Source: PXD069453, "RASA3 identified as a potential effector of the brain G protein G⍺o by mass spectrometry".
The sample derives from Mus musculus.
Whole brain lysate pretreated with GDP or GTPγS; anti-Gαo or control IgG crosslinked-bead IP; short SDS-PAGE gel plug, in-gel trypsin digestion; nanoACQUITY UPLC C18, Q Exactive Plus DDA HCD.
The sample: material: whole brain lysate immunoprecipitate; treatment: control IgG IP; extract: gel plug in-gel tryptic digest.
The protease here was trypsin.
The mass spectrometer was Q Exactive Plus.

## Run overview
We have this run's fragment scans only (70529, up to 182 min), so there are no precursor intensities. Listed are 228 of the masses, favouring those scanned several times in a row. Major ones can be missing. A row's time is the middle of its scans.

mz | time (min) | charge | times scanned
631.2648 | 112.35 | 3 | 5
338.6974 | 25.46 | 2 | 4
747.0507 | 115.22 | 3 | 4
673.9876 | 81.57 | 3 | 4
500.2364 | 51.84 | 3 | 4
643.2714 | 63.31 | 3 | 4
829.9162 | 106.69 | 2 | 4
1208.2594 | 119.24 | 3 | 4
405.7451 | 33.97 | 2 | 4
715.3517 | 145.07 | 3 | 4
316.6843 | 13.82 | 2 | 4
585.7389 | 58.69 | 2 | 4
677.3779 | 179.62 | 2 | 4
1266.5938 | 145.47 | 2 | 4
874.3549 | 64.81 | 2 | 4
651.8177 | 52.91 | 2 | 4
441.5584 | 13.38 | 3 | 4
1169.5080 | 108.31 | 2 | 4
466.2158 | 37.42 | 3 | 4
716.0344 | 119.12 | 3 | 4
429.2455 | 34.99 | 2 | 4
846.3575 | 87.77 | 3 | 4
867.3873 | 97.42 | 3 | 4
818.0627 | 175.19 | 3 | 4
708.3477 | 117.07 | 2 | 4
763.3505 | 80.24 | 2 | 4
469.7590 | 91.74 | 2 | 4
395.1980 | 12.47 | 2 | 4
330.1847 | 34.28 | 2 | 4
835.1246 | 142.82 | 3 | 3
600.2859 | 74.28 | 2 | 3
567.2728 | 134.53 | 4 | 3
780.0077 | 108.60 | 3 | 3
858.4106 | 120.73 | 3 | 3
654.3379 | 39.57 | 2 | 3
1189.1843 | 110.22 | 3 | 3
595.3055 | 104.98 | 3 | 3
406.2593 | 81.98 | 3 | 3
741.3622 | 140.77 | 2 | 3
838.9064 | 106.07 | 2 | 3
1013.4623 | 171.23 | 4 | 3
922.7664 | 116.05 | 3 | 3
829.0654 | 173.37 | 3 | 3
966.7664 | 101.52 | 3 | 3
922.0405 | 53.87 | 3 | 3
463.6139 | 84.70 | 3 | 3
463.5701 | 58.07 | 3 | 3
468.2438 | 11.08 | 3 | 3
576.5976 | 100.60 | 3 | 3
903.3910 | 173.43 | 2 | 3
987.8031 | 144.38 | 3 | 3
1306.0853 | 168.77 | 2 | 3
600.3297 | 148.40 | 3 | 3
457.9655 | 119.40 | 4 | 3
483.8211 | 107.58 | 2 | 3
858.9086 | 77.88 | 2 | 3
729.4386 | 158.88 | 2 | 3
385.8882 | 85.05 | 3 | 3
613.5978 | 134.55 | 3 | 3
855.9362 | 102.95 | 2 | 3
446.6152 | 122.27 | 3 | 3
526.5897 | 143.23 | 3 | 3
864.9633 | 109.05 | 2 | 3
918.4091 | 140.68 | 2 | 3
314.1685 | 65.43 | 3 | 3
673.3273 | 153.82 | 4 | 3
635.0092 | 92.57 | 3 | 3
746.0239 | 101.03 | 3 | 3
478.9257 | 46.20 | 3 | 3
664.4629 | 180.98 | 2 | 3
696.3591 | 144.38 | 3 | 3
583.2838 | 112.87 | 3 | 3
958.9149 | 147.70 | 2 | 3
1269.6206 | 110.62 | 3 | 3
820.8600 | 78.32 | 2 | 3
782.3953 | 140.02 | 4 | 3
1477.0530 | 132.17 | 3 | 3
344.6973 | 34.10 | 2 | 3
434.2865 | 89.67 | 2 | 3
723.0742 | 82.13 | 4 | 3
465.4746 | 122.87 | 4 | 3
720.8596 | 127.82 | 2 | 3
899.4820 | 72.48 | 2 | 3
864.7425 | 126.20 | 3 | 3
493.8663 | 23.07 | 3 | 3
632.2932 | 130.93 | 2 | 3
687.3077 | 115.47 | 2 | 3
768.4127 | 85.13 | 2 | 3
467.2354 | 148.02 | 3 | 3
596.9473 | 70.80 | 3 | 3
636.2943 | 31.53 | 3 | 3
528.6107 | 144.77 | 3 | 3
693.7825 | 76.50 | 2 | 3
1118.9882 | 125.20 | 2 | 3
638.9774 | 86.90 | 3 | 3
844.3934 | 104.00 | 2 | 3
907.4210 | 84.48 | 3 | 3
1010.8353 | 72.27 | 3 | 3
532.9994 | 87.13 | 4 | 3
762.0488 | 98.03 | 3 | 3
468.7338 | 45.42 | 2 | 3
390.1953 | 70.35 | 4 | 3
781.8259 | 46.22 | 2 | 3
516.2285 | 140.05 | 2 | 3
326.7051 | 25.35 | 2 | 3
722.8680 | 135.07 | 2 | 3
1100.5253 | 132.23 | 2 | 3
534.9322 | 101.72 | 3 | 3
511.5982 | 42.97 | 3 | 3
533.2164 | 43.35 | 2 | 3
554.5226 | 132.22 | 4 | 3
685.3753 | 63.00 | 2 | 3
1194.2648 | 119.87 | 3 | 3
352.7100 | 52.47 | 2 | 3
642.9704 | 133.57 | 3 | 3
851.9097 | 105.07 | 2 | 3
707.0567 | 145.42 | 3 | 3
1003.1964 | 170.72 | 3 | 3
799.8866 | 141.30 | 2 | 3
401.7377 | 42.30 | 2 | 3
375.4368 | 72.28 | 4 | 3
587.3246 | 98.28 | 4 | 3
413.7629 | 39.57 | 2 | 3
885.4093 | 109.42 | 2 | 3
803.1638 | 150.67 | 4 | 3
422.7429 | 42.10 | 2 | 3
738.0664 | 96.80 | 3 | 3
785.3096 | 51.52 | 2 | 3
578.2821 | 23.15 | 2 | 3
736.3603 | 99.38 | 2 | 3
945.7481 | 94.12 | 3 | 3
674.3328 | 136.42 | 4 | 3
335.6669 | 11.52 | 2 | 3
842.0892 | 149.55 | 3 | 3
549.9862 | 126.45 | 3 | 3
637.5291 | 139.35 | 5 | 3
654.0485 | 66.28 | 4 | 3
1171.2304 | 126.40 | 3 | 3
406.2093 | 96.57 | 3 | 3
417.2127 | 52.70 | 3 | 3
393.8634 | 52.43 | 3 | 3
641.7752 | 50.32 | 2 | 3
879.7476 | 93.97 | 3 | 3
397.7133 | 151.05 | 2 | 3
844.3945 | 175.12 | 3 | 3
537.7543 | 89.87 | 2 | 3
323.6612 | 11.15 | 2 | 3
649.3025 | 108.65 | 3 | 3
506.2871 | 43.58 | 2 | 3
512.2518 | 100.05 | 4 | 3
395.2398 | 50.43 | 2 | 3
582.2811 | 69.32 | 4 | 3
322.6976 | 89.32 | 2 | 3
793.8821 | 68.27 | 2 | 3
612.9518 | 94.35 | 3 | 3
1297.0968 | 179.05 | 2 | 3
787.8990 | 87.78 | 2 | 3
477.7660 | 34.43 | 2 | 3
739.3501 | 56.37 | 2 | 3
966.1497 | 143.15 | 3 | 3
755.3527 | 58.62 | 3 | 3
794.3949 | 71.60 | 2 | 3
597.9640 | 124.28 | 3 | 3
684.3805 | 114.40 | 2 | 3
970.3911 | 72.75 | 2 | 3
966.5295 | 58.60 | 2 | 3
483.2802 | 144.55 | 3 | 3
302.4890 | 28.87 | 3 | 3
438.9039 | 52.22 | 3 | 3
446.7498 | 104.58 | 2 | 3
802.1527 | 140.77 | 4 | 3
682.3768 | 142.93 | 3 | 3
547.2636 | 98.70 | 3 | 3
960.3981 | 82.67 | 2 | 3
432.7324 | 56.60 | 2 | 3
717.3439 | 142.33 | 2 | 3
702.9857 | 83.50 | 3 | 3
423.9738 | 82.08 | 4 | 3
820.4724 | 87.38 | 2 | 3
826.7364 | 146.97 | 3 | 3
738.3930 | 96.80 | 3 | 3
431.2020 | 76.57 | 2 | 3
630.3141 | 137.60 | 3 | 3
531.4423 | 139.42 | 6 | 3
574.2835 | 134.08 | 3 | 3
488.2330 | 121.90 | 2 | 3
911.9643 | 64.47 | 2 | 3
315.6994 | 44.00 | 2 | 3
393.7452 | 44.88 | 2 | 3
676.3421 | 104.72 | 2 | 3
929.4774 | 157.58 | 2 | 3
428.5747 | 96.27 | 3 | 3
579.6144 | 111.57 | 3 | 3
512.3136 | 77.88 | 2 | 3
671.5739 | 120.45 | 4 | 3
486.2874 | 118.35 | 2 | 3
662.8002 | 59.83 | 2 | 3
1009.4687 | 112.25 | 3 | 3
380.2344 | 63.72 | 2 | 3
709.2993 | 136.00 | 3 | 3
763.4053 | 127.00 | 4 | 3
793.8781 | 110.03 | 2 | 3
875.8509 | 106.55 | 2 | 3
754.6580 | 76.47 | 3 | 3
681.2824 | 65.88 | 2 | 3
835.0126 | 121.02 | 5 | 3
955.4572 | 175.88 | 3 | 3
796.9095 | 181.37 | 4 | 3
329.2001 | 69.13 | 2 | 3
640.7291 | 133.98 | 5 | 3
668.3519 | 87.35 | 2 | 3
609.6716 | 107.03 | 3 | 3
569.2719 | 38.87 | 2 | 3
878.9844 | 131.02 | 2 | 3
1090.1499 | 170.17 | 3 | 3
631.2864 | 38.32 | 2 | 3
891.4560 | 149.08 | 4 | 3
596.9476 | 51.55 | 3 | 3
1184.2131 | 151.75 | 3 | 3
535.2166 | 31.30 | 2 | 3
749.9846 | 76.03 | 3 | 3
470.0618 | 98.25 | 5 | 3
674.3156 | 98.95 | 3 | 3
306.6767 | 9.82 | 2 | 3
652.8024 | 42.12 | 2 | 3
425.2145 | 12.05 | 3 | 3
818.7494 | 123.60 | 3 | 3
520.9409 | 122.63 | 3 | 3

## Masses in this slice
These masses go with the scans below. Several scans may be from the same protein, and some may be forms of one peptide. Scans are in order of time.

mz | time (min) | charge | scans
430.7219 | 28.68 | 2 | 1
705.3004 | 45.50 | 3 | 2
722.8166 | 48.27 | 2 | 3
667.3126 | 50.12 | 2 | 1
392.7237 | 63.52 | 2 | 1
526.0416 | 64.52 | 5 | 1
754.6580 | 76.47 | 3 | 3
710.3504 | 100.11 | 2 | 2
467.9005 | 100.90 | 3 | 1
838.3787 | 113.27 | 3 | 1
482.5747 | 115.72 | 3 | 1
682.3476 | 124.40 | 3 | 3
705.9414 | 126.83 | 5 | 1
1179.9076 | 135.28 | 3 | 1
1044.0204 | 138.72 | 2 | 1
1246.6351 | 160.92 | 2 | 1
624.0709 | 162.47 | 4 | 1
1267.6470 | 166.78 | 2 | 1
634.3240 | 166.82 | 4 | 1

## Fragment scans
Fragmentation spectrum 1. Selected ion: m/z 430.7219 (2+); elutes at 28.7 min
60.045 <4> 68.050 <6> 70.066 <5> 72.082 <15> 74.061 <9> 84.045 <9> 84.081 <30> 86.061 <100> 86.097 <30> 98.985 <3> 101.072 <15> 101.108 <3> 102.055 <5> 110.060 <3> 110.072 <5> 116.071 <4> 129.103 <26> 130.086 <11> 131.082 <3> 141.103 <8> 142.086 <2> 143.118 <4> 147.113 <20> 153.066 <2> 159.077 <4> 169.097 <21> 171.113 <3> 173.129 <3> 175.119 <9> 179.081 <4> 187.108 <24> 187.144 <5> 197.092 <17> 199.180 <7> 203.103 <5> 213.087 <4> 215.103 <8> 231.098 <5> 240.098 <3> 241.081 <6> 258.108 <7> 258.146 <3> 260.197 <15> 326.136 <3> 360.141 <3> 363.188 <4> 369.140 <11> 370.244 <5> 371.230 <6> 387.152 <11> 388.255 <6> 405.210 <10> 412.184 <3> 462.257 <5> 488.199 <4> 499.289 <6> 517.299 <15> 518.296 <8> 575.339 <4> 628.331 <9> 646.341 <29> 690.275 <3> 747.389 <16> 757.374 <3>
Peptide candidates:
#1 [+42.0106]-ATEEQLK	0.90
Protein: Albumin (ALB, P02769, Bos taurus) (or a close relative), a common contaminant
Peak assignments: 147.113 y1; 260.197 y2; 388.255 y3; 517.299 y4; 646.341 y5; 747.389 y6; 215.103 b2; 129.103 y1-H2O; 130.086 y1-NH3; 370.244 y3-H2O; 371.230 y3-NH3; 499.289 y4-H2O; 628.331 y5-H2O; 197.092 b2-H2O; 326.136 b3-H2O; 86.061 a1; 187.108 a2; 203.103 internal TE-CO; 213.087 internal TE-H2O; 231.098 internal TE; 240.098 internal EQ-H2O; 258.108 internal EQ; 360.141 internal TEE; 369.140 internal EEQ-H2O; 387.152 internal EEQ; 488.199 internal TEEQ; 74.061 imm. T; 84.045 imm. E-H2O; 84.081 imm. K-NH3; 86.097 imm. L/I; 101.072 imm. Q; 101.108 imm. K; 102.055 imm. E

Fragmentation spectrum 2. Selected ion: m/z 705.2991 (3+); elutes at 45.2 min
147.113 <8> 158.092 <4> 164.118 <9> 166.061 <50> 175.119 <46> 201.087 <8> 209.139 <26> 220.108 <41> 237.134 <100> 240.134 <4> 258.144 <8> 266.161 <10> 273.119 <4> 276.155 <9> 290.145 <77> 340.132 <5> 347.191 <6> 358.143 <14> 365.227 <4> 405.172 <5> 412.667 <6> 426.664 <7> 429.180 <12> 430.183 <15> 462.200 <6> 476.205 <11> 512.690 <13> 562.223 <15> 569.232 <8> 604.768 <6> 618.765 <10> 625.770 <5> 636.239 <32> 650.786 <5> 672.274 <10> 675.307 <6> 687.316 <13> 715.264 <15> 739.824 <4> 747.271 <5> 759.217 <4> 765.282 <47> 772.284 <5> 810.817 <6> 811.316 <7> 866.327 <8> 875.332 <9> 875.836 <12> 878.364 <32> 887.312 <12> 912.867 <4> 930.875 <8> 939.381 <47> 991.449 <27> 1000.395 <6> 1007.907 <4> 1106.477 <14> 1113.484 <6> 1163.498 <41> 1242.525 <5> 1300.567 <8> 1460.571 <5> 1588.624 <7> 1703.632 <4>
Peptide candidates:
#1 VHKEC[+57.0215]C[+57.0215]HGDLLEC[+57.0215]ADDR	0.99
Protein: Albumin (ALB, P02769, Bos taurus), a common contaminant
Peak assignments: 175.119 y1; 290.145 y2; 405.172 y3; 476.205 y4; 636.239 y5; 765.282 y6; 878.364 y7; 991.449 y8; 1106.477 y9; 1163.498 y10; 1300.567 y11; 650.786 y11++; 810.817 y13++; 875.332 y14++; 939.381 y15++; 1007.907 y16++; 672.274 y16+++; 237.134 b2; 365.227 b3; 562.223 b9++; 618.765 b10++; 675.307 b11++; 739.824 b12++; 912.867 b15++; 158.092 y1-NH3; 273.119 y2-NH3; 747.271 y6-H2O; 866.327 y14-H2O++; 930.875 y15-NH3++; 209.139 a2; 240.134 internal KE-H2O; 258.144 internal KE; 266.161 internal HK; 811.316 y13++ 13C; 875.836 y14++ 13C

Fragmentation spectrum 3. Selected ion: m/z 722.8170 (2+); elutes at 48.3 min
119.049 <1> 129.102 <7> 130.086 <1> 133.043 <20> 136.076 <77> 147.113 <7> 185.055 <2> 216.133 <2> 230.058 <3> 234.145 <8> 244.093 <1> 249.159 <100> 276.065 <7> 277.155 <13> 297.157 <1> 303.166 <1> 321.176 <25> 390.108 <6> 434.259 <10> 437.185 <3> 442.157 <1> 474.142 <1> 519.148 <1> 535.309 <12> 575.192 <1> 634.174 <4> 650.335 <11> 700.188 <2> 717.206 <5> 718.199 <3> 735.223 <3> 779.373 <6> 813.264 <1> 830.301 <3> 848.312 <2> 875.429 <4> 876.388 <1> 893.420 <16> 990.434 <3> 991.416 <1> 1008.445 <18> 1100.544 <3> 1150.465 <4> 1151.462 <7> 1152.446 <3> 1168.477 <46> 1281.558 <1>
Peptide candidates:
#1 YIC[+57.0215]DNQ[+0.9840]DTISSK	0.95
Protein: Albumin (ALB, P02769, Bos taurus), a common contaminant
Peak assignments: 147.113 y1; 234.145 y2; 321.176 y3; 434.259 y4; 535.309 y5; 650.335 y6; 779.373 y7; 893.420 y8; 1008.445 y9; 1168.477 y10; 1281.558 y11; 277.155 b2; 437.185 b3; 129.102 y1-H2O; 130.086 y1-NH3; 216.133 y2-H2O; 303.166 y3-H2O; 876.388 y8-NH3; 990.434 y9-H2O; 991.416 y9-NH3; 1150.465 y10-H2O; 249.159 a2; 244.093 internal NQ[+0.9840]; 276.065 internal C[+57.0215]D; 390.108 internal C[+57.0215]DN; 519.148 internal C[+57.0215]DNQ[+0.9840]; 133.043 imm. C(cam); 136.076 imm. Y

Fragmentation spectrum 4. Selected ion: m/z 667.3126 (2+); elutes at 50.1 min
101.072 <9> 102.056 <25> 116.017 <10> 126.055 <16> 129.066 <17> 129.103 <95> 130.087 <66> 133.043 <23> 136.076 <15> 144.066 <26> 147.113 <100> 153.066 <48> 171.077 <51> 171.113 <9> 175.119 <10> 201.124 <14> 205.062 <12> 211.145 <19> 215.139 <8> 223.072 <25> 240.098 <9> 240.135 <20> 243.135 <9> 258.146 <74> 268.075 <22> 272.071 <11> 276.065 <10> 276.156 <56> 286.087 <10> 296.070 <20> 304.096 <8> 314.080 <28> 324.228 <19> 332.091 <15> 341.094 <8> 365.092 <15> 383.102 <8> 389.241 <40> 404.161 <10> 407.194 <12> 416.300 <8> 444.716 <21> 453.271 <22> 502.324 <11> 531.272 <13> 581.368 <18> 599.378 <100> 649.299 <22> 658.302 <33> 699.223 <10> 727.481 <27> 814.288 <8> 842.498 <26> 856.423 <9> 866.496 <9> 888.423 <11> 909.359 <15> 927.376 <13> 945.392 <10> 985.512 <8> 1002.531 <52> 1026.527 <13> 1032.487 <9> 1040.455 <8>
Peptide candidates:
#1 [+42.0106]-EC[+57.0215]C[+57.0215]DKPLLEK	0.90
Protein: Albumin (ALB, P02769, Bos taurus), a common contaminant
Peak assignments: 147.113 y1; 276.156 y2; 389.241 y3; 502.324 y4; 599.378 y5; 842.498 y7; 1002.531 y8; 332.091 b2; 129.103 y1-H2O; 130.087 y1-NH3; 258.146 y2-H2O; 581.368 y5-H2O; 985.512 y8-NH3; 314.080 b2-H2O; 814.288 b6-H2O; 927.376 b7-H2O; 1040.455 b8-H2O; 144.066 a1; 304.096 a2; 658.302 precursor-H2O++; 211.145 internal PL; 215.139 internal LE-CO; 243.135 internal LE; 276.065 internal C[+57.0215]D; 324.228 internal PLL; 404.161 internal C[+57.0215]DK; 453.271 internal PLLE; 102.056 imm. E; 133.043 imm. C(cam)

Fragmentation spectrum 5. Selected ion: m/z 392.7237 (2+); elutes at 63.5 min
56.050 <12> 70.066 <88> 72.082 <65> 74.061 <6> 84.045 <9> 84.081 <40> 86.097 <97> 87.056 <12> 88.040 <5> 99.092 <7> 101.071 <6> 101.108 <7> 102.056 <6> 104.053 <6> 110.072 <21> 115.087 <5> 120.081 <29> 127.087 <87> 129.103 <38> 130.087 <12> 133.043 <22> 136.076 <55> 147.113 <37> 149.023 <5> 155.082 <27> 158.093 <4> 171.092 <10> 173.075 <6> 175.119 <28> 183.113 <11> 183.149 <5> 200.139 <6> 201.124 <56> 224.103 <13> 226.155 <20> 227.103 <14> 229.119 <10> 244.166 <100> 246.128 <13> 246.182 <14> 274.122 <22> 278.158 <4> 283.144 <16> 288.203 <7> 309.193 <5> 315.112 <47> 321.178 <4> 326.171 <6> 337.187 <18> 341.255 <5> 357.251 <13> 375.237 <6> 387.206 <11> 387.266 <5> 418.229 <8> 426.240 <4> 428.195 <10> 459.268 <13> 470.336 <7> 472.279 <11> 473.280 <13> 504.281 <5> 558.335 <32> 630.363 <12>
Peptide candidates:
#1 [+26.0157]-GAC[+57.0215]LLPK	0.90
Protein: Albumin (ALB, P02769, Bos taurus), a common contaminant
Peak assignments: 147.113 y1; 244.166 y2; 357.251 y3; 470.336 y4; 630.363 y5; 84.045 b1; 155.082 b2; 315.112 b3; 428.195 b4; 129.103 y1-H2O; 130.087 y1-NH3; 226.155 y2-H2O; 56.050 a1; 127.087 a2; 246.128 internal C[+57.0215]L-CO; 274.122 internal C[+57.0215]L; 387.206 internal C[+57.0215]LL; 70.066 imm. P; 84.081 imm. K-NH3; 86.097 imm. L/I; 101.108 imm. K; 133.043 imm. C(cam)

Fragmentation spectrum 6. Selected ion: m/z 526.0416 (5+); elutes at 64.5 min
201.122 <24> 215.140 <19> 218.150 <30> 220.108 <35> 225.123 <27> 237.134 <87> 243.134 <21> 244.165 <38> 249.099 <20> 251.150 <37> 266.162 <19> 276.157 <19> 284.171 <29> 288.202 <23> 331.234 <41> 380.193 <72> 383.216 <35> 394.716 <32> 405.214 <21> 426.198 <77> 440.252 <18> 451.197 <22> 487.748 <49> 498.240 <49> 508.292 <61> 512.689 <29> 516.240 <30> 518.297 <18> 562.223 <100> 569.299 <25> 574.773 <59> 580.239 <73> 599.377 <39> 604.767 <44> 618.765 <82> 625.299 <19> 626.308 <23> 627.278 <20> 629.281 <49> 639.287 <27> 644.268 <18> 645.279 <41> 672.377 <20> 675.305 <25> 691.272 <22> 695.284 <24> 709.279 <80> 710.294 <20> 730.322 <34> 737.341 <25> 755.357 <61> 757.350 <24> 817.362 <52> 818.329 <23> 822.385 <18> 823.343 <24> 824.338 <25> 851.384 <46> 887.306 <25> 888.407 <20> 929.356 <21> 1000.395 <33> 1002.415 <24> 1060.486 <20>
Peptide candidates:
#1 VHKEC[+57.0215]C[+57.0215]HGDLLEC[+71.0371]ADDRADLAK	0.40
#2 none of these	0.60
Protein: Albumin (ALB, P02769, Bos taurus), a common contaminant, if the peptide is right
Peak assignments: 218.150 y2; 331.234 y3; 394.716 y7++; 487.748 y9++; 574.773 y10++; 639.287 y11++; 237.134 b2; 562.223 b9++; 618.765 b10++; 675.305 b11++; 201.122 y2-NH3

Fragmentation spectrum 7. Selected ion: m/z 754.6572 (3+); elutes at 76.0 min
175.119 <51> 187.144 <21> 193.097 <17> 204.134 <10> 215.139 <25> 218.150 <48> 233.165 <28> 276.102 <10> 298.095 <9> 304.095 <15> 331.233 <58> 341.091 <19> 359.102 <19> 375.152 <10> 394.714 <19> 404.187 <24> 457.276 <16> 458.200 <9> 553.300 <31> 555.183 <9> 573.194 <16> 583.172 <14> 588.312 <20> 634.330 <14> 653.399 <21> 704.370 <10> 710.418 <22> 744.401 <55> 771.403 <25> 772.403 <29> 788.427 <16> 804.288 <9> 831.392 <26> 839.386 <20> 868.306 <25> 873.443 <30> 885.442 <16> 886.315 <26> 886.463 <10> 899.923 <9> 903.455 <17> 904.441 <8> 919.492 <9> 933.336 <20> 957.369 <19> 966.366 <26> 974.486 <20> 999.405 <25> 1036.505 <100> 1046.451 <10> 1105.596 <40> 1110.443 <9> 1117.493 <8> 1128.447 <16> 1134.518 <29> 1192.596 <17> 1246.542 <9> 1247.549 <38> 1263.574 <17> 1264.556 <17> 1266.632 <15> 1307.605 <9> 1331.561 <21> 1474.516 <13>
Peptide candidates:
#1 E[+14.0157]C[+57.0215]C[+57.0215]HGDLLEC[+57.0215]ADDRADLAK	0.90
Protein: Albumin (ALB, P02769, Bos taurus), a common contaminant
Peak assignments: 218.150 y2; 331.233 y3; 788.427 y7; 394.714 y7++; 903.455 y8; 974.486 y9; 1134.518 y10; 1263.574 y11; 831.392 y15++; 899.923 y16++; 304.095 b2; 886.315 b7; 999.405 b8; 1128.447 b9; 966.366 b16++; 771.403 y7-NH3; 885.442 y8-H2O; 1117.493 y10-NH3; 1246.542 y11-NH3; 583.172 b4-H2O; 868.306 b7-H2O; 1110.443 b9-H2O; 957.369 b16-H2O++; 276.102 a2; 458.200 internal ADDR

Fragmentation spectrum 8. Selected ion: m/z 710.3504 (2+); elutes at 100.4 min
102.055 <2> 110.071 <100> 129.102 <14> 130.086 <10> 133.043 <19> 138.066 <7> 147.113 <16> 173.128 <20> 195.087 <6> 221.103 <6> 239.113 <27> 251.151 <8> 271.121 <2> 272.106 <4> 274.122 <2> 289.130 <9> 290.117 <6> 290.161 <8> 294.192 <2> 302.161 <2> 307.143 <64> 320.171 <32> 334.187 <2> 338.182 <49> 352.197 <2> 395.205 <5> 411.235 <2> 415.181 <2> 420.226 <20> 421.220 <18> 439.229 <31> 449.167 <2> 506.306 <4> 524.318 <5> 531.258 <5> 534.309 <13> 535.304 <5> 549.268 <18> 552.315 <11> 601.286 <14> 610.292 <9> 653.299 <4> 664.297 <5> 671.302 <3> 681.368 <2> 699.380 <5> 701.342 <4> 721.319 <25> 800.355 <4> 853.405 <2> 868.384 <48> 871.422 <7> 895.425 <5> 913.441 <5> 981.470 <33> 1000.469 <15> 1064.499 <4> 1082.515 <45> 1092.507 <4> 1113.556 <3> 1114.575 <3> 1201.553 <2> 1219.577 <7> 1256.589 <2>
Peptide candidates:
#1 SLHTLFGDELC[+57.0215]K	0.99
Protein: Albumin (ALB, P02769, Bos taurus), a common contaminant
Peak assignments: 147.113 y1; 307.143 y2; 420.226 y3; 549.268 y4; 664.297 y5; 721.319 y6; 868.384 y7; 981.470 y8; 1082.515 y9; 1219.577 y10; 610.292 y10++; 338.182 b3; 439.229 b4; 552.315 b5; 699.380 b6; 871.422 b8; 1000.469 b9; 1113.556 b10; 129.102 y1-H2O; 130.086 y1-NH3; 289.130 y2-H2O; 290.117 y2-NH3; 531.258 y4-H2O; 1064.499 y9-H2O; 601.286 y10-H2O++; 320.171 b3-H2O; 421.220 b4-H2O; 681.368 b6-H2O; 173.128 a2; 411.235 a4; 524.318 a5; 701.342 precursor-H2O++; 221.103 internal HT-H2O; 239.113 internal HT; 251.151 internal LH; 274.122 internal LC[+57.0215]; 334.187 internal LHT-H2O; 352.197 internal LHT; 415.181 internal GDEL; 449.167 internal FGDE; 102.055 imm. E; 110.071 imm. H; 133.043 imm. C(cam)

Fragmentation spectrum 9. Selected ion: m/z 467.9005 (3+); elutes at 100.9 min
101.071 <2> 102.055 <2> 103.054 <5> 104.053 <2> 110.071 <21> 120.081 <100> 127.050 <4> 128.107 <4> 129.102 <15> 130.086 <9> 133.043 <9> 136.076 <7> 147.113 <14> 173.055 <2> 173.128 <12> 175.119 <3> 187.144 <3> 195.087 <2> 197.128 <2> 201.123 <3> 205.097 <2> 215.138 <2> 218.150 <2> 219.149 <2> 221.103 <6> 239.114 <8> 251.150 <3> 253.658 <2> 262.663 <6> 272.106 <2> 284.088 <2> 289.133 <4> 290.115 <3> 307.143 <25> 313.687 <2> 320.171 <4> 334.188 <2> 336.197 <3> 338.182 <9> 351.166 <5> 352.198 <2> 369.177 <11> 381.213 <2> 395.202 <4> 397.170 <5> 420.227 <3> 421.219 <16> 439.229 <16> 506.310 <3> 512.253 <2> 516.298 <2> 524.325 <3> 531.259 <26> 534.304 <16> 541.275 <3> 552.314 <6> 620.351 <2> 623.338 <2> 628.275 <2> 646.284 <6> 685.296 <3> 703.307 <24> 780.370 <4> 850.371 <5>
Compared with scan 8, the neutral mass is about 18.01 Da lighter. The peaks in common include that scan's b3, b4, b5, y1, y2 and y3. Shifted by that mass: that scan's y4 to 531.259, y5 to 646.284, y6 to 703.307, y7 to 850.371.
Peptide candidates:
#1 SLHTLFGDE[-18.0106]LC[+57.0215]K	0.75
#2 SLHTLFGD[-18.0106]ELC[+57.0215]K	0.10
These differ only in where the modification sits.
Protein: Albumin (ALB, P02769, Bos taurus), a common contaminant
Peak assignments (first sequence): 147.113 y1; 307.143 y2; 420.227 y3; 531.259 y4; 646.284 y5; 703.307 y6; 850.371 y7; 201.123 b2; 338.182 b3; 439.229 b4; 552.314 b5; 129.102 y1-H2O; 130.086 y1-NH3; 289.133 y2-H2O; 290.115 y2-NH3; 628.275 y5-H2O; 685.296 y6-H2O; 320.171 b3-H2O; 421.219 b4-H2O; 534.304 b5-H2O; 173.128 a2; 173.055 internal GD; 187.144 internal TL-CO; 197.128 internal TL-H2O; 205.097 internal FG; 215.138 internal TL; 221.103 internal HT-H2O; 239.114 internal HT; 251.150 internal LH; 284.088 internal GDE[-18.0106]; 334.188 internal LHT-H2O; 352.198 internal LHT; 397.170 internal GDE[-18.0106]L; 110.071 imm. H; 120.081 imm. F; 133.043 imm. C(cam)

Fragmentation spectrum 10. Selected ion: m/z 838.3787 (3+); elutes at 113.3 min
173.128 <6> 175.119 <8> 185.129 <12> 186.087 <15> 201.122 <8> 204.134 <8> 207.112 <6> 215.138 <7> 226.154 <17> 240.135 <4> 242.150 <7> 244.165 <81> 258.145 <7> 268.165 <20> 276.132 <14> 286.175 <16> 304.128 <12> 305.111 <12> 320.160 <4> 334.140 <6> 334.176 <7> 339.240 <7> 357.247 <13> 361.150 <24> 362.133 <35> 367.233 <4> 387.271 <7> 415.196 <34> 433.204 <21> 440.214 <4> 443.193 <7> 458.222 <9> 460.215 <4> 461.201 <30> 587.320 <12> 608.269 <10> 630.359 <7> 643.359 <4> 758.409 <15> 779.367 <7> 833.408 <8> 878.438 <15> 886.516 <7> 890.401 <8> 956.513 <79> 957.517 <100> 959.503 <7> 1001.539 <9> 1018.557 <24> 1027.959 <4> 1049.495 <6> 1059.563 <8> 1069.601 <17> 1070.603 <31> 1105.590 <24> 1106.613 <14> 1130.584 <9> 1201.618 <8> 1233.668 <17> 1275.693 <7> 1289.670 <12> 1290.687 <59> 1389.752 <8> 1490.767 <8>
Relative to scan 5, the neutral mass is about 1728.68 Da heavier. The peaks in common include scan 5's y2, y3 and y5.
Peptide candidates:
#1 [+26.0157]-YNGVFQEC[+57.0215]C[+57.0215]QAEDKGAC[+57.0215]LLPK	0.85
#2 none of these	0.15
Protein: Albumin (ALB, P02769, Bos taurus), a common contaminant
Peak assignments: 244.165 y2; 357.247 y3; 630.359 y5; 758.409 y7; 886.516 y8; 1001.539 y9; 1130.584 y10; 1201.618 y11; 304.128 b2; 361.150 b3; 460.215 b4; 226.154 y2-H2O; 339.240 y3-H2O; 443.193 b4-NH3; 276.132 a2

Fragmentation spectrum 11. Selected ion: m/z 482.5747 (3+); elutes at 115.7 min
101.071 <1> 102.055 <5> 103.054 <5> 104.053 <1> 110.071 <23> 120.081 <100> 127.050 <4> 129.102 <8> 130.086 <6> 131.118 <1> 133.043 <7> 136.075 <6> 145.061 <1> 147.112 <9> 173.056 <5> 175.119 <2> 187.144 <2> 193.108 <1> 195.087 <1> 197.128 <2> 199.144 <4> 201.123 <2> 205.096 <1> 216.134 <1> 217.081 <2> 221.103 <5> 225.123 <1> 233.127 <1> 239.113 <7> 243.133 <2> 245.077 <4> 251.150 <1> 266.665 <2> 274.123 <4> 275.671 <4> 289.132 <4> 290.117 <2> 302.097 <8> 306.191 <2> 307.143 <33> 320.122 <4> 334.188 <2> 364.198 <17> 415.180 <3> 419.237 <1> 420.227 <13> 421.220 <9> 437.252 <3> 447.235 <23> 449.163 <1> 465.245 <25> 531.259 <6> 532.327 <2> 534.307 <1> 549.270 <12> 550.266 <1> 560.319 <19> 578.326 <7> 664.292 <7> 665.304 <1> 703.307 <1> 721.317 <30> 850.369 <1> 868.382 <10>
Relative to scan 8, this peptide measures about 26.02 Da heavier. The peaks in common include that scan's y1, y2, y3, y4, y5, y6 and y7. Shifted by that mass: that scan's b3 to 364.198, b4 to 465.245, b5 to 578.326.
Peptide candidates:
#1 [+26.0157]-SLHTLFGDELC[+57.0215]K	0.85
#2 none of these	0.15
Protein: Albumin (ALB, P02769, Bos taurus), a common contaminant
Peak assignments: 147.112 y1; 307.143 y2; 420.227 y3; 549.270 y4; 664.292 y5; 721.317 y6; 868.382 y7; 364.198 b3; 465.245 b4; 233.127 b4++; 578.326 b5; 129.102 y1-H2O; 130.086 y1-NH3; 289.132 y2-H2O; 290.117 y2-NH3; 531.259 y4-H2O; 703.307 y6-H2O; 850.369 y7-H2O; 447.235 b4-H2O; 560.319 b5-H2O; 199.144 a2; 437.252 a4; 145.061 internal GD-CO; 173.056 internal GD; 205.096 internal FG; 217.081 internal DE-CO; 221.103 internal HT-H2O; 225.123 internal EL-H2O; 239.113 internal HT; 243.133 internal EL; 245.077 internal DE; 251.150 internal LH; 274.123 internal LC[+57.0215]; 302.097 internal GDE; 320.122 internal FGD; 415.180 internal GDEL; 449.163 internal FGDE; 102.055 imm. E; 110.071 imm. H; 120.081 imm. F; 133.043 imm. C(cam)

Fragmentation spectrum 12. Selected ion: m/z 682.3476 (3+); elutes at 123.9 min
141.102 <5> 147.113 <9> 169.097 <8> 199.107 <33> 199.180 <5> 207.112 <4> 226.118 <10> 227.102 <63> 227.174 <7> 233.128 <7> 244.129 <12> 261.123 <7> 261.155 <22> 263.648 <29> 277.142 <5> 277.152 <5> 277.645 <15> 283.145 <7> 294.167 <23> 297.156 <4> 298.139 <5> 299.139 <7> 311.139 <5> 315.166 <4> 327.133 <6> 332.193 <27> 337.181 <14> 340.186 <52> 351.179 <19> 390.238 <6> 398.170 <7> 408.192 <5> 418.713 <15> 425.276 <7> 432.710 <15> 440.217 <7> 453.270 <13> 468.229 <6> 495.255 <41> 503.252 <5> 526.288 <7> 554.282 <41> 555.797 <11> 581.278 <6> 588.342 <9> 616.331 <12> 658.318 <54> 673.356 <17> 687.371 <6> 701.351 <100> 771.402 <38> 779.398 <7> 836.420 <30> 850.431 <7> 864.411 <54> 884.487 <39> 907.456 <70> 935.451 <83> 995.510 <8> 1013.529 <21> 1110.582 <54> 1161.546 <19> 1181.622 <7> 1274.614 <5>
Peptide candidates:
#1 RHPYFYAPELLYYANK	0.99
Protein: Albumin (ALB, P02769, Bos taurus), a common contaminant
Peak assignments: 147.113 y1; 261.155 y2; 332.193 y3; 495.255 y4; 658.318 y5; 771.402 y6; 884.487 y7; 1013.529 y8; 1110.582 y9; 555.797 y9++; 1181.622 y10; 294.167 b2; 554.282 b4; 277.645 b4++; 701.351 b5; 351.179 b5++; 864.411 b6; 432.710 b6++; 935.451 b7; 468.229 b7++; 1161.546 b9; 581.278 b9++; 244.129 y2-NH3; 315.166 y3-NH3; 995.510 y8-H2O; 277.142 b2-NH3; 526.288 a4; 673.356 a5; 836.420 a6; 907.456 a7; 141.102 internal AP-CO; 169.097 internal AP; 199.107 internal PE-CO; 199.180 internal LL-CO; 227.102 internal PE; 227.174 internal LL; 233.128 internal PY-CO; 261.123 internal PY; 277.152 internal LY; 283.145 internal YF-CO; 298.139 internal APE; 299.139 internal YY-CO; 311.139 internal YF; 327.133 internal YY; 340.186 internal PEL; 390.238 internal LLY; 398.170 internal YYA; 408.192 internal PYF; 440.217 internal LYY; 453.270 internal PELL; 616.331 internal PELLY; 779.398 internal PELLYY

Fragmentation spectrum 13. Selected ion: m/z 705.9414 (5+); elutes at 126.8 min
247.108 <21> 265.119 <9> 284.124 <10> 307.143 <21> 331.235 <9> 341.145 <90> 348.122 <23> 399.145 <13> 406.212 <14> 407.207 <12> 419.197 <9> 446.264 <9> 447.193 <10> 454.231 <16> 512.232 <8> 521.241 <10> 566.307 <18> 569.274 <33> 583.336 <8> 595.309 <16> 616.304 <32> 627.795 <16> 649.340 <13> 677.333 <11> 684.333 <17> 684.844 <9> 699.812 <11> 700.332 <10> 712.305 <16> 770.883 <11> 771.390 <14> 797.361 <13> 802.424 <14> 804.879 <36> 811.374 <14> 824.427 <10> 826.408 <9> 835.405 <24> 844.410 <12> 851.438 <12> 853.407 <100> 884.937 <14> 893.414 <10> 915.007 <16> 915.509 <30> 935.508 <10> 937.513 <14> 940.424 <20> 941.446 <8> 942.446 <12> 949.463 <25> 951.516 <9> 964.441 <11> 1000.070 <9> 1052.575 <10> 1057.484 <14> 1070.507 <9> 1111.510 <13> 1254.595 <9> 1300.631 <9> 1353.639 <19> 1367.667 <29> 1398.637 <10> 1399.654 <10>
Peptide candidates: unassigned

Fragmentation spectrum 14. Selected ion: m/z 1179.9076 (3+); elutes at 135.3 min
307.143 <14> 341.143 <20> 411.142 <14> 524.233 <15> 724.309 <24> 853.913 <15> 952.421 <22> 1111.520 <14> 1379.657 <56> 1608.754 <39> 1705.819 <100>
Peptide candidates:
#1 [+26.0157]-SHC[+57.0215]IAEVEKDAIPENLPPLTADFAEDKDVC[+57.0215]K	0.40
#2 none of these	0.60
Protein: Albumin (ALB, P02769, Bos taurus), a common contaminant, if the peptide is right
Peak assignments: 307.143 y2; 1111.520 y9; 1608.754 y14; 1705.819 y15; 411.142 b3; 524.233 b4; 724.309 b6; 952.421 b8; 1379.657 b12

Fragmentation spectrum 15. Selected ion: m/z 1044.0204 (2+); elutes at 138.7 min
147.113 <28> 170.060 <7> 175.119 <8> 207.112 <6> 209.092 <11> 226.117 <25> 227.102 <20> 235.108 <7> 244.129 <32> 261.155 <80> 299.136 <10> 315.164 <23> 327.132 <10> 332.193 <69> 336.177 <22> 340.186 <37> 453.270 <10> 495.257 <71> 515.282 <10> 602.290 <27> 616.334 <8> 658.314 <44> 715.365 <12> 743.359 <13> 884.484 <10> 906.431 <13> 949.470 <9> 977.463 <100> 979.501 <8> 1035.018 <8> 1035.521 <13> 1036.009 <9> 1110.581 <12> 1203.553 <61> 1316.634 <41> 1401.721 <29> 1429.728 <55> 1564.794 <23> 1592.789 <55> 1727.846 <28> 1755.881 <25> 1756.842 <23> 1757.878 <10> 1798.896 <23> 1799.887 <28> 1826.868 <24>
Against scan 12, the neutral mass is about 42.01 Da heavier. Shared peaks include that scan's y1, y2, y3, y4, y5, y7 and y9. Moved by the same mass: that scan's b2 to 336.177, b5 to 743.359, b6 to 906.431, b7 to 977.463, b9 to 1203.553.
Peptide candidates:
#1 [+42.0106]-RHPYFYAPELLYYANK	0.80
#2 none of these	0.20
Protein: Albumin (ALB, P02769, Bos taurus), a common contaminant, if the peptide is right
Peak assignments: 147.113 y1; 261.155 y2; 332.193 y3; 495.257 y4; 658.314 y5; 884.484 y7; 1110.581 y9; 336.177 b2; 743.359 b5; 906.431 b6; 977.463 b7; 1203.553 b9; 602.290 b9++; 1316.634 b10; 1429.728 b11; 715.365 b11++; 1592.789 b12; 1826.868 b14; 244.129 y2-NH3; 315.164 y3-NH3; 949.470 a7; 1401.721 a11; 1564.794 a12; 1798.896 a14; 1035.018 precursor-H2O++; 1035.521 precursor-NH3++; 207.112 internal YA-CO; 209.092 internal PE-H2O; 227.102 internal PE; 235.108 internal YA; 299.136 internal YY-CO; 327.132 internal YY; 340.186 internal PEL; 453.270 internal PELL; 616.334 internal PELLY; 1799.887 a14 13C

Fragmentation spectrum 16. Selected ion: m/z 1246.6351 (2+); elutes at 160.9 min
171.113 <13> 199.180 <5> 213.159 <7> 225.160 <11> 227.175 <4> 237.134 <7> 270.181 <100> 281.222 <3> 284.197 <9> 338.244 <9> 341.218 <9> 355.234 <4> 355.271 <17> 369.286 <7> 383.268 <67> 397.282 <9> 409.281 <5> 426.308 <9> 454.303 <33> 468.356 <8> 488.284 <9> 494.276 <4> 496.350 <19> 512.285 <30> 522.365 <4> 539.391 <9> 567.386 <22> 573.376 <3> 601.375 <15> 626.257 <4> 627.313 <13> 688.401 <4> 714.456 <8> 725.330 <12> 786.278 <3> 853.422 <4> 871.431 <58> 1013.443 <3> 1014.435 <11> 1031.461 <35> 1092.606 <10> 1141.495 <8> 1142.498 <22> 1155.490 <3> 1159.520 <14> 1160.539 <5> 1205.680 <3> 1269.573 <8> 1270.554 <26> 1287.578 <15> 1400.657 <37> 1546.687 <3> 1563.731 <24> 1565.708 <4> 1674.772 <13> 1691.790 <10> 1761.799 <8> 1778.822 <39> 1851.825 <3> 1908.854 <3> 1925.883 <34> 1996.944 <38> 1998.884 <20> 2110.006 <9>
Peptide candidates:
#1 GLVLIAFSQYLQQC[+57.0215]PFDEHVK	0.99
Protein: Albumin (ALB, P02769, Bos taurus), a common contaminant
Peak assignments: 512.285 y4; 627.313 y5; 871.431 y7; 1031.461 y8; 1159.520 y9; 1287.578 y10; 1400.657 y11; 1563.731 y12; 1691.790 y13; 1778.822 y14; 1925.883 y15; 1996.944 y16; 171.113 b2; 270.181 b3; 383.268 b4; 496.350 b5; 567.386 b6; 714.456 b7; 1092.606 b10; 1205.680 b11; 2110.006 b18; 494.276 y4-H2O; 853.422 y7-H2O; 1013.443 y8-H2O; 1014.435 y8-NH3; 1141.495 y9-H2O; 1142.498 y9-NH3; 1269.573 y10-H2O; 1270.554 y10-NH3; 1546.687 y12-NH3; 1674.772 y13-NH3; 1761.799 y14-NH3; 1908.854 y15-NH3; 355.271 a4; 468.356 a5; 539.391 a6; 199.180 internal LI-CO; 213.159 internal LV; 227.175 internal LI; 237.134 internal HV; 397.282 internal VLIA; 626.257 internal PFDEH; 725.330 internal PFDEHV

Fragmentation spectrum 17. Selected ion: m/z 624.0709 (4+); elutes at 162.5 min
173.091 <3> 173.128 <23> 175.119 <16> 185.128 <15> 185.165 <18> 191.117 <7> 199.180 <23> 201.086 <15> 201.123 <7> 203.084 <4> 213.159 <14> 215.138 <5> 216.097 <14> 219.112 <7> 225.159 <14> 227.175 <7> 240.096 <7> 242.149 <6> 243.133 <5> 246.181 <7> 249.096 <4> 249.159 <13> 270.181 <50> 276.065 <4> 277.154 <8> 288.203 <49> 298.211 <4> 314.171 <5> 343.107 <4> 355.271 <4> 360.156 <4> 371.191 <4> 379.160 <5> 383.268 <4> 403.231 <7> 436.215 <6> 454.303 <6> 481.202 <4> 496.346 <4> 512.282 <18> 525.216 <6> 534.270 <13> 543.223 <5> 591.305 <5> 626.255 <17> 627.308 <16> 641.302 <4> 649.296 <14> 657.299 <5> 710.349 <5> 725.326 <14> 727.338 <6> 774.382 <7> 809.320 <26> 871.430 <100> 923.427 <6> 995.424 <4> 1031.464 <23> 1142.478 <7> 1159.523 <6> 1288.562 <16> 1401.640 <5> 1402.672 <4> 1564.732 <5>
Against scan 16, the neutral mass is about 1.00 Da heavier. The peaks in common include that scan's b3, b4, b5, y4, y5, y7, y8 and y9. Shifted by that mass: scan 16's y10 to 1288.562, y11 to 1401.640, y12 to 1564.732.
Peptide candidates:
#1 GLVLIAFSQYLQ[+0.9840]QC[+57.0215]PFDEHVK	0.65
#2 GLVLIAFSQYLQQC[+57.0215]PFDEHVK at M+1	0.30
The extra dalton could be deamidation or an isotope peak.
Protein: Albumin (ALB, P02769, Bos taurus), a common contaminant
Peak assignments (first sequence): 246.181 y2; 512.282 y4; 627.308 y5; 774.382 y6; 871.430 y7; 436.215 y7++; 1031.464 y8; 1159.523 y9; 1288.562 y10; 1401.640 y11; 1564.732 y12; 270.181 b3; 383.268 b4; 496.346 b5; 1142.478 y9-NH3; 355.271 a4; 298.211 internal LIA; 360.156 internal PFD; 371.191 internal LQ[+0.9840]Q; 379.160 internal SQY; 481.202 internal DEHV; 626.255 internal PFDEH; 725.326 internal PFDEHV

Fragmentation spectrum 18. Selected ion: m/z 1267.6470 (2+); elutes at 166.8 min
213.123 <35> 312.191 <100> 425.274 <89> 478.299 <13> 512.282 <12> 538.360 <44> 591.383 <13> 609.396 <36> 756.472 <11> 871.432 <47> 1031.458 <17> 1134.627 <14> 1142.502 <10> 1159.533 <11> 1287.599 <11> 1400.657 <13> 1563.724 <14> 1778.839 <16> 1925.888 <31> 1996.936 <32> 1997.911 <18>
Relative to scan 16, the neutral mass is about 42.02 Da heavier. Recurring here: scan 16's y8, y9, y10, y11, y12, y14, y15 and y16. Moved by the same mass: that scan's b5 to 538.360, b6 to 609.396, b7 to 756.472, b10 to 1134.627.
Peptide candidates:
#1 [+42.0106]-GLVLIAFSQYLQQC[+57.0215]PFDEHVK	0.90
Protein: Albumin (ALB, P02769, Bos taurus), a common contaminant
Peak assignments: 512.282 y4; 871.432 y7; 1031.458 y8; 1159.533 y9; 1287.599 y10; 1400.657 y11; 1563.724 y12; 1778.839 y14; 1925.888 y15; 1996.936 y16; 213.123 b2; 312.191 b3; 425.274 b4; 538.360 b5; 609.396 b6; 756.472 b7; 1134.627 b10; 1142.502 y9-NH3; 591.383 b6-H2O

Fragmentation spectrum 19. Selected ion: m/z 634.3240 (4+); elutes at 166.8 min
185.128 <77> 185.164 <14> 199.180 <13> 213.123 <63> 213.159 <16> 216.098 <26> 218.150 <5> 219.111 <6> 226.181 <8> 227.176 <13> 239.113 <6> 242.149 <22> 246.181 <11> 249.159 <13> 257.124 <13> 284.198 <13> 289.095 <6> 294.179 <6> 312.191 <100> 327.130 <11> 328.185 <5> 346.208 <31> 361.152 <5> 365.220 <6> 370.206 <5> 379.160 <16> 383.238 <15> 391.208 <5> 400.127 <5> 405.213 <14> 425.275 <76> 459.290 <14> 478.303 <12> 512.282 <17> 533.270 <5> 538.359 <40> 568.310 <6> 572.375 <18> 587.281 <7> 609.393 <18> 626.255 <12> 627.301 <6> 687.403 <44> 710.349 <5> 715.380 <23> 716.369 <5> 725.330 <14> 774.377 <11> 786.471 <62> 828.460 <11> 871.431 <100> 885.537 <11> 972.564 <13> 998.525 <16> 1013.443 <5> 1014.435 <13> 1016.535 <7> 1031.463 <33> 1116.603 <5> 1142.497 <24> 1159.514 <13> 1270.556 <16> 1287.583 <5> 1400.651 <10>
The same neutral mass as scan 18, at another charge and at about the same time. Shared peaks include scan 18's b5, b6, y4, y7, y8, y9, y10 and y11.
Peptide candidates:
#1 [+42.0106]-GLVLIAFSQYLQQC[+57.0215]PFDEHVK	0.90
Protein: Albumin (ALB, P02769, Bos taurus), a common contaminant
Peak assignments: 246.181 y2; 383.238 y3; 512.282 y4; 627.301 y5; 774.377 y6; 871.431 y7; 1031.463 y8; 1159.514 y9; 1287.583 y10; 1400.651 y11; 213.123 b2; 312.191 b3; 425.275 b4; 538.359 b5; 609.393 b6; 1013.443 y8-H2O; 1014.435 y8-NH3; 1142.497 y9-NH3; 1270.556 y10-NH3; 294.179 b3-H2O; 1116.603 b10-H2O; 185.128 a2; 284.198 a3; 185.164 internal LV-CO; 199.180 internal LI-CO; 213.159 internal LV; 216.098 internal SQ; 219.111 internal AF; 227.176 internal LI; 242.149 internal LQ; 257.124 internal QQ; 289.095 internal QC[+57.0215]; 361.152 internal SQY-H2O; 370.206 internal LQQ; 379.160 internal SQY; 405.213 internal QYL; 533.270 internal QYLQ; 626.255 internal PFDEH

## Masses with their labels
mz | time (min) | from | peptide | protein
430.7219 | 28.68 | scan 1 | [+42.0106]-ATEEQLK | ALB of Bos taurus (or a close relative), a contaminant
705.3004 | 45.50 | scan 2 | VHKEC[+57.0215]C[+57.0215]HGDLLEC[+57.0215]ADDR | ALB of Bos taurus, a contaminant
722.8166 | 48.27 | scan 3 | YIC[+57.0215]DNQ[+0.9840]DTISSK | ALB of Bos taurus, a contaminant
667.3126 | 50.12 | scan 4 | [+42.0106]-EC[+57.0215]C[+57.0215]DKPLLEK | ALB of Bos taurus, a contaminant
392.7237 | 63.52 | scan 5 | [+26.0157]-GAC[+57.0215]LLPK | ALB of Bos taurus, a contaminant
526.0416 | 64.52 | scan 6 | VHKEC[+57.0215]C[+57.0215]HGDLLEC[+71.0371]ADDRADLAK (only a guess) | ALB of Bos taurus, a contaminant, if the peptide is right
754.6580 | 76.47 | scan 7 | E[+14.0157]C[+57.0215]C[+57.0215]HGDLLEC[+57.0215]ADDRADLAK | ALB of Bos taurus, a contaminant
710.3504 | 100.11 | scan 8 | SLHTLFGDELC[+57.0215]K | ALB of Bos taurus, a contaminant
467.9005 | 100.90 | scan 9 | SLHTLFGDE[-18.0106]LC[+57.0215]K (site uncertain) | ALB of Bos taurus, a contaminant
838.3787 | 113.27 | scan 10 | [+26.0157]-YNGVFQEC[+57.0215]C[+57.0215]QAEDKGAC[+57.0215]LLPK | ALB of Bos taurus, a contaminant
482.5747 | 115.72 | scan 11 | [+26.0157]-SLHTLFGDELC[+57.0215]K | ALB of Bos taurus, a contaminant
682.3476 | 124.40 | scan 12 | RHPYFYAPELLYYANK | ALB of Bos taurus, a contaminant
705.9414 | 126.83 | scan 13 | unknown | -
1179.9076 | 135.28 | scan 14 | [+26.0157]-SHC[+57.0215]IAEVEKDAIPENLPPLTADFAEDKDVC[+57.0215]K (only a guess) | ALB of Bos taurus, a contaminant, if the peptide is right
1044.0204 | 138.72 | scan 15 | [+42.0106]-RHPYFYAPELLYYANK (uncertain) | ALB of Bos taurus, a contaminant, if the peptide is right
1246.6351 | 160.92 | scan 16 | GLVLIAFSQYLQQC[+57.0215]PFDEHVK | ALB of Bos taurus, a contaminant
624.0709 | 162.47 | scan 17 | GLVLIAFSQYLQ[+0.9840]QC[+57.0215]PFDEHVK (uncertain) | ALB of Bos taurus, a contaminant
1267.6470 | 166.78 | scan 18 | [+42.0106]-GLVLIAFSQYLQQC[+57.0215]PFDEHVK | ALB of Bos taurus, a contaminant
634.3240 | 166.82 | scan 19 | [+42.0106]-GLVLIAFSQYLQQC[+57.0215]PFDEHVK | ALB of Bos taurus, a contaminant

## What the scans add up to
- Scans 1, 2, 3, 4, 5, 7, 8, 9, 10, 11, 12, 16, 17, 18 and 19: 10 peptides of Albumin (ALB, P02769, Bos taurus), a common contaminant. These scans cover residues 45-65, 89-100, 168-204, 264-297, 300-309 and 562-568 of its 607 residues. 1 of the peptides could also come from a close relative. Scans 6, 14 and 15 may belong here too.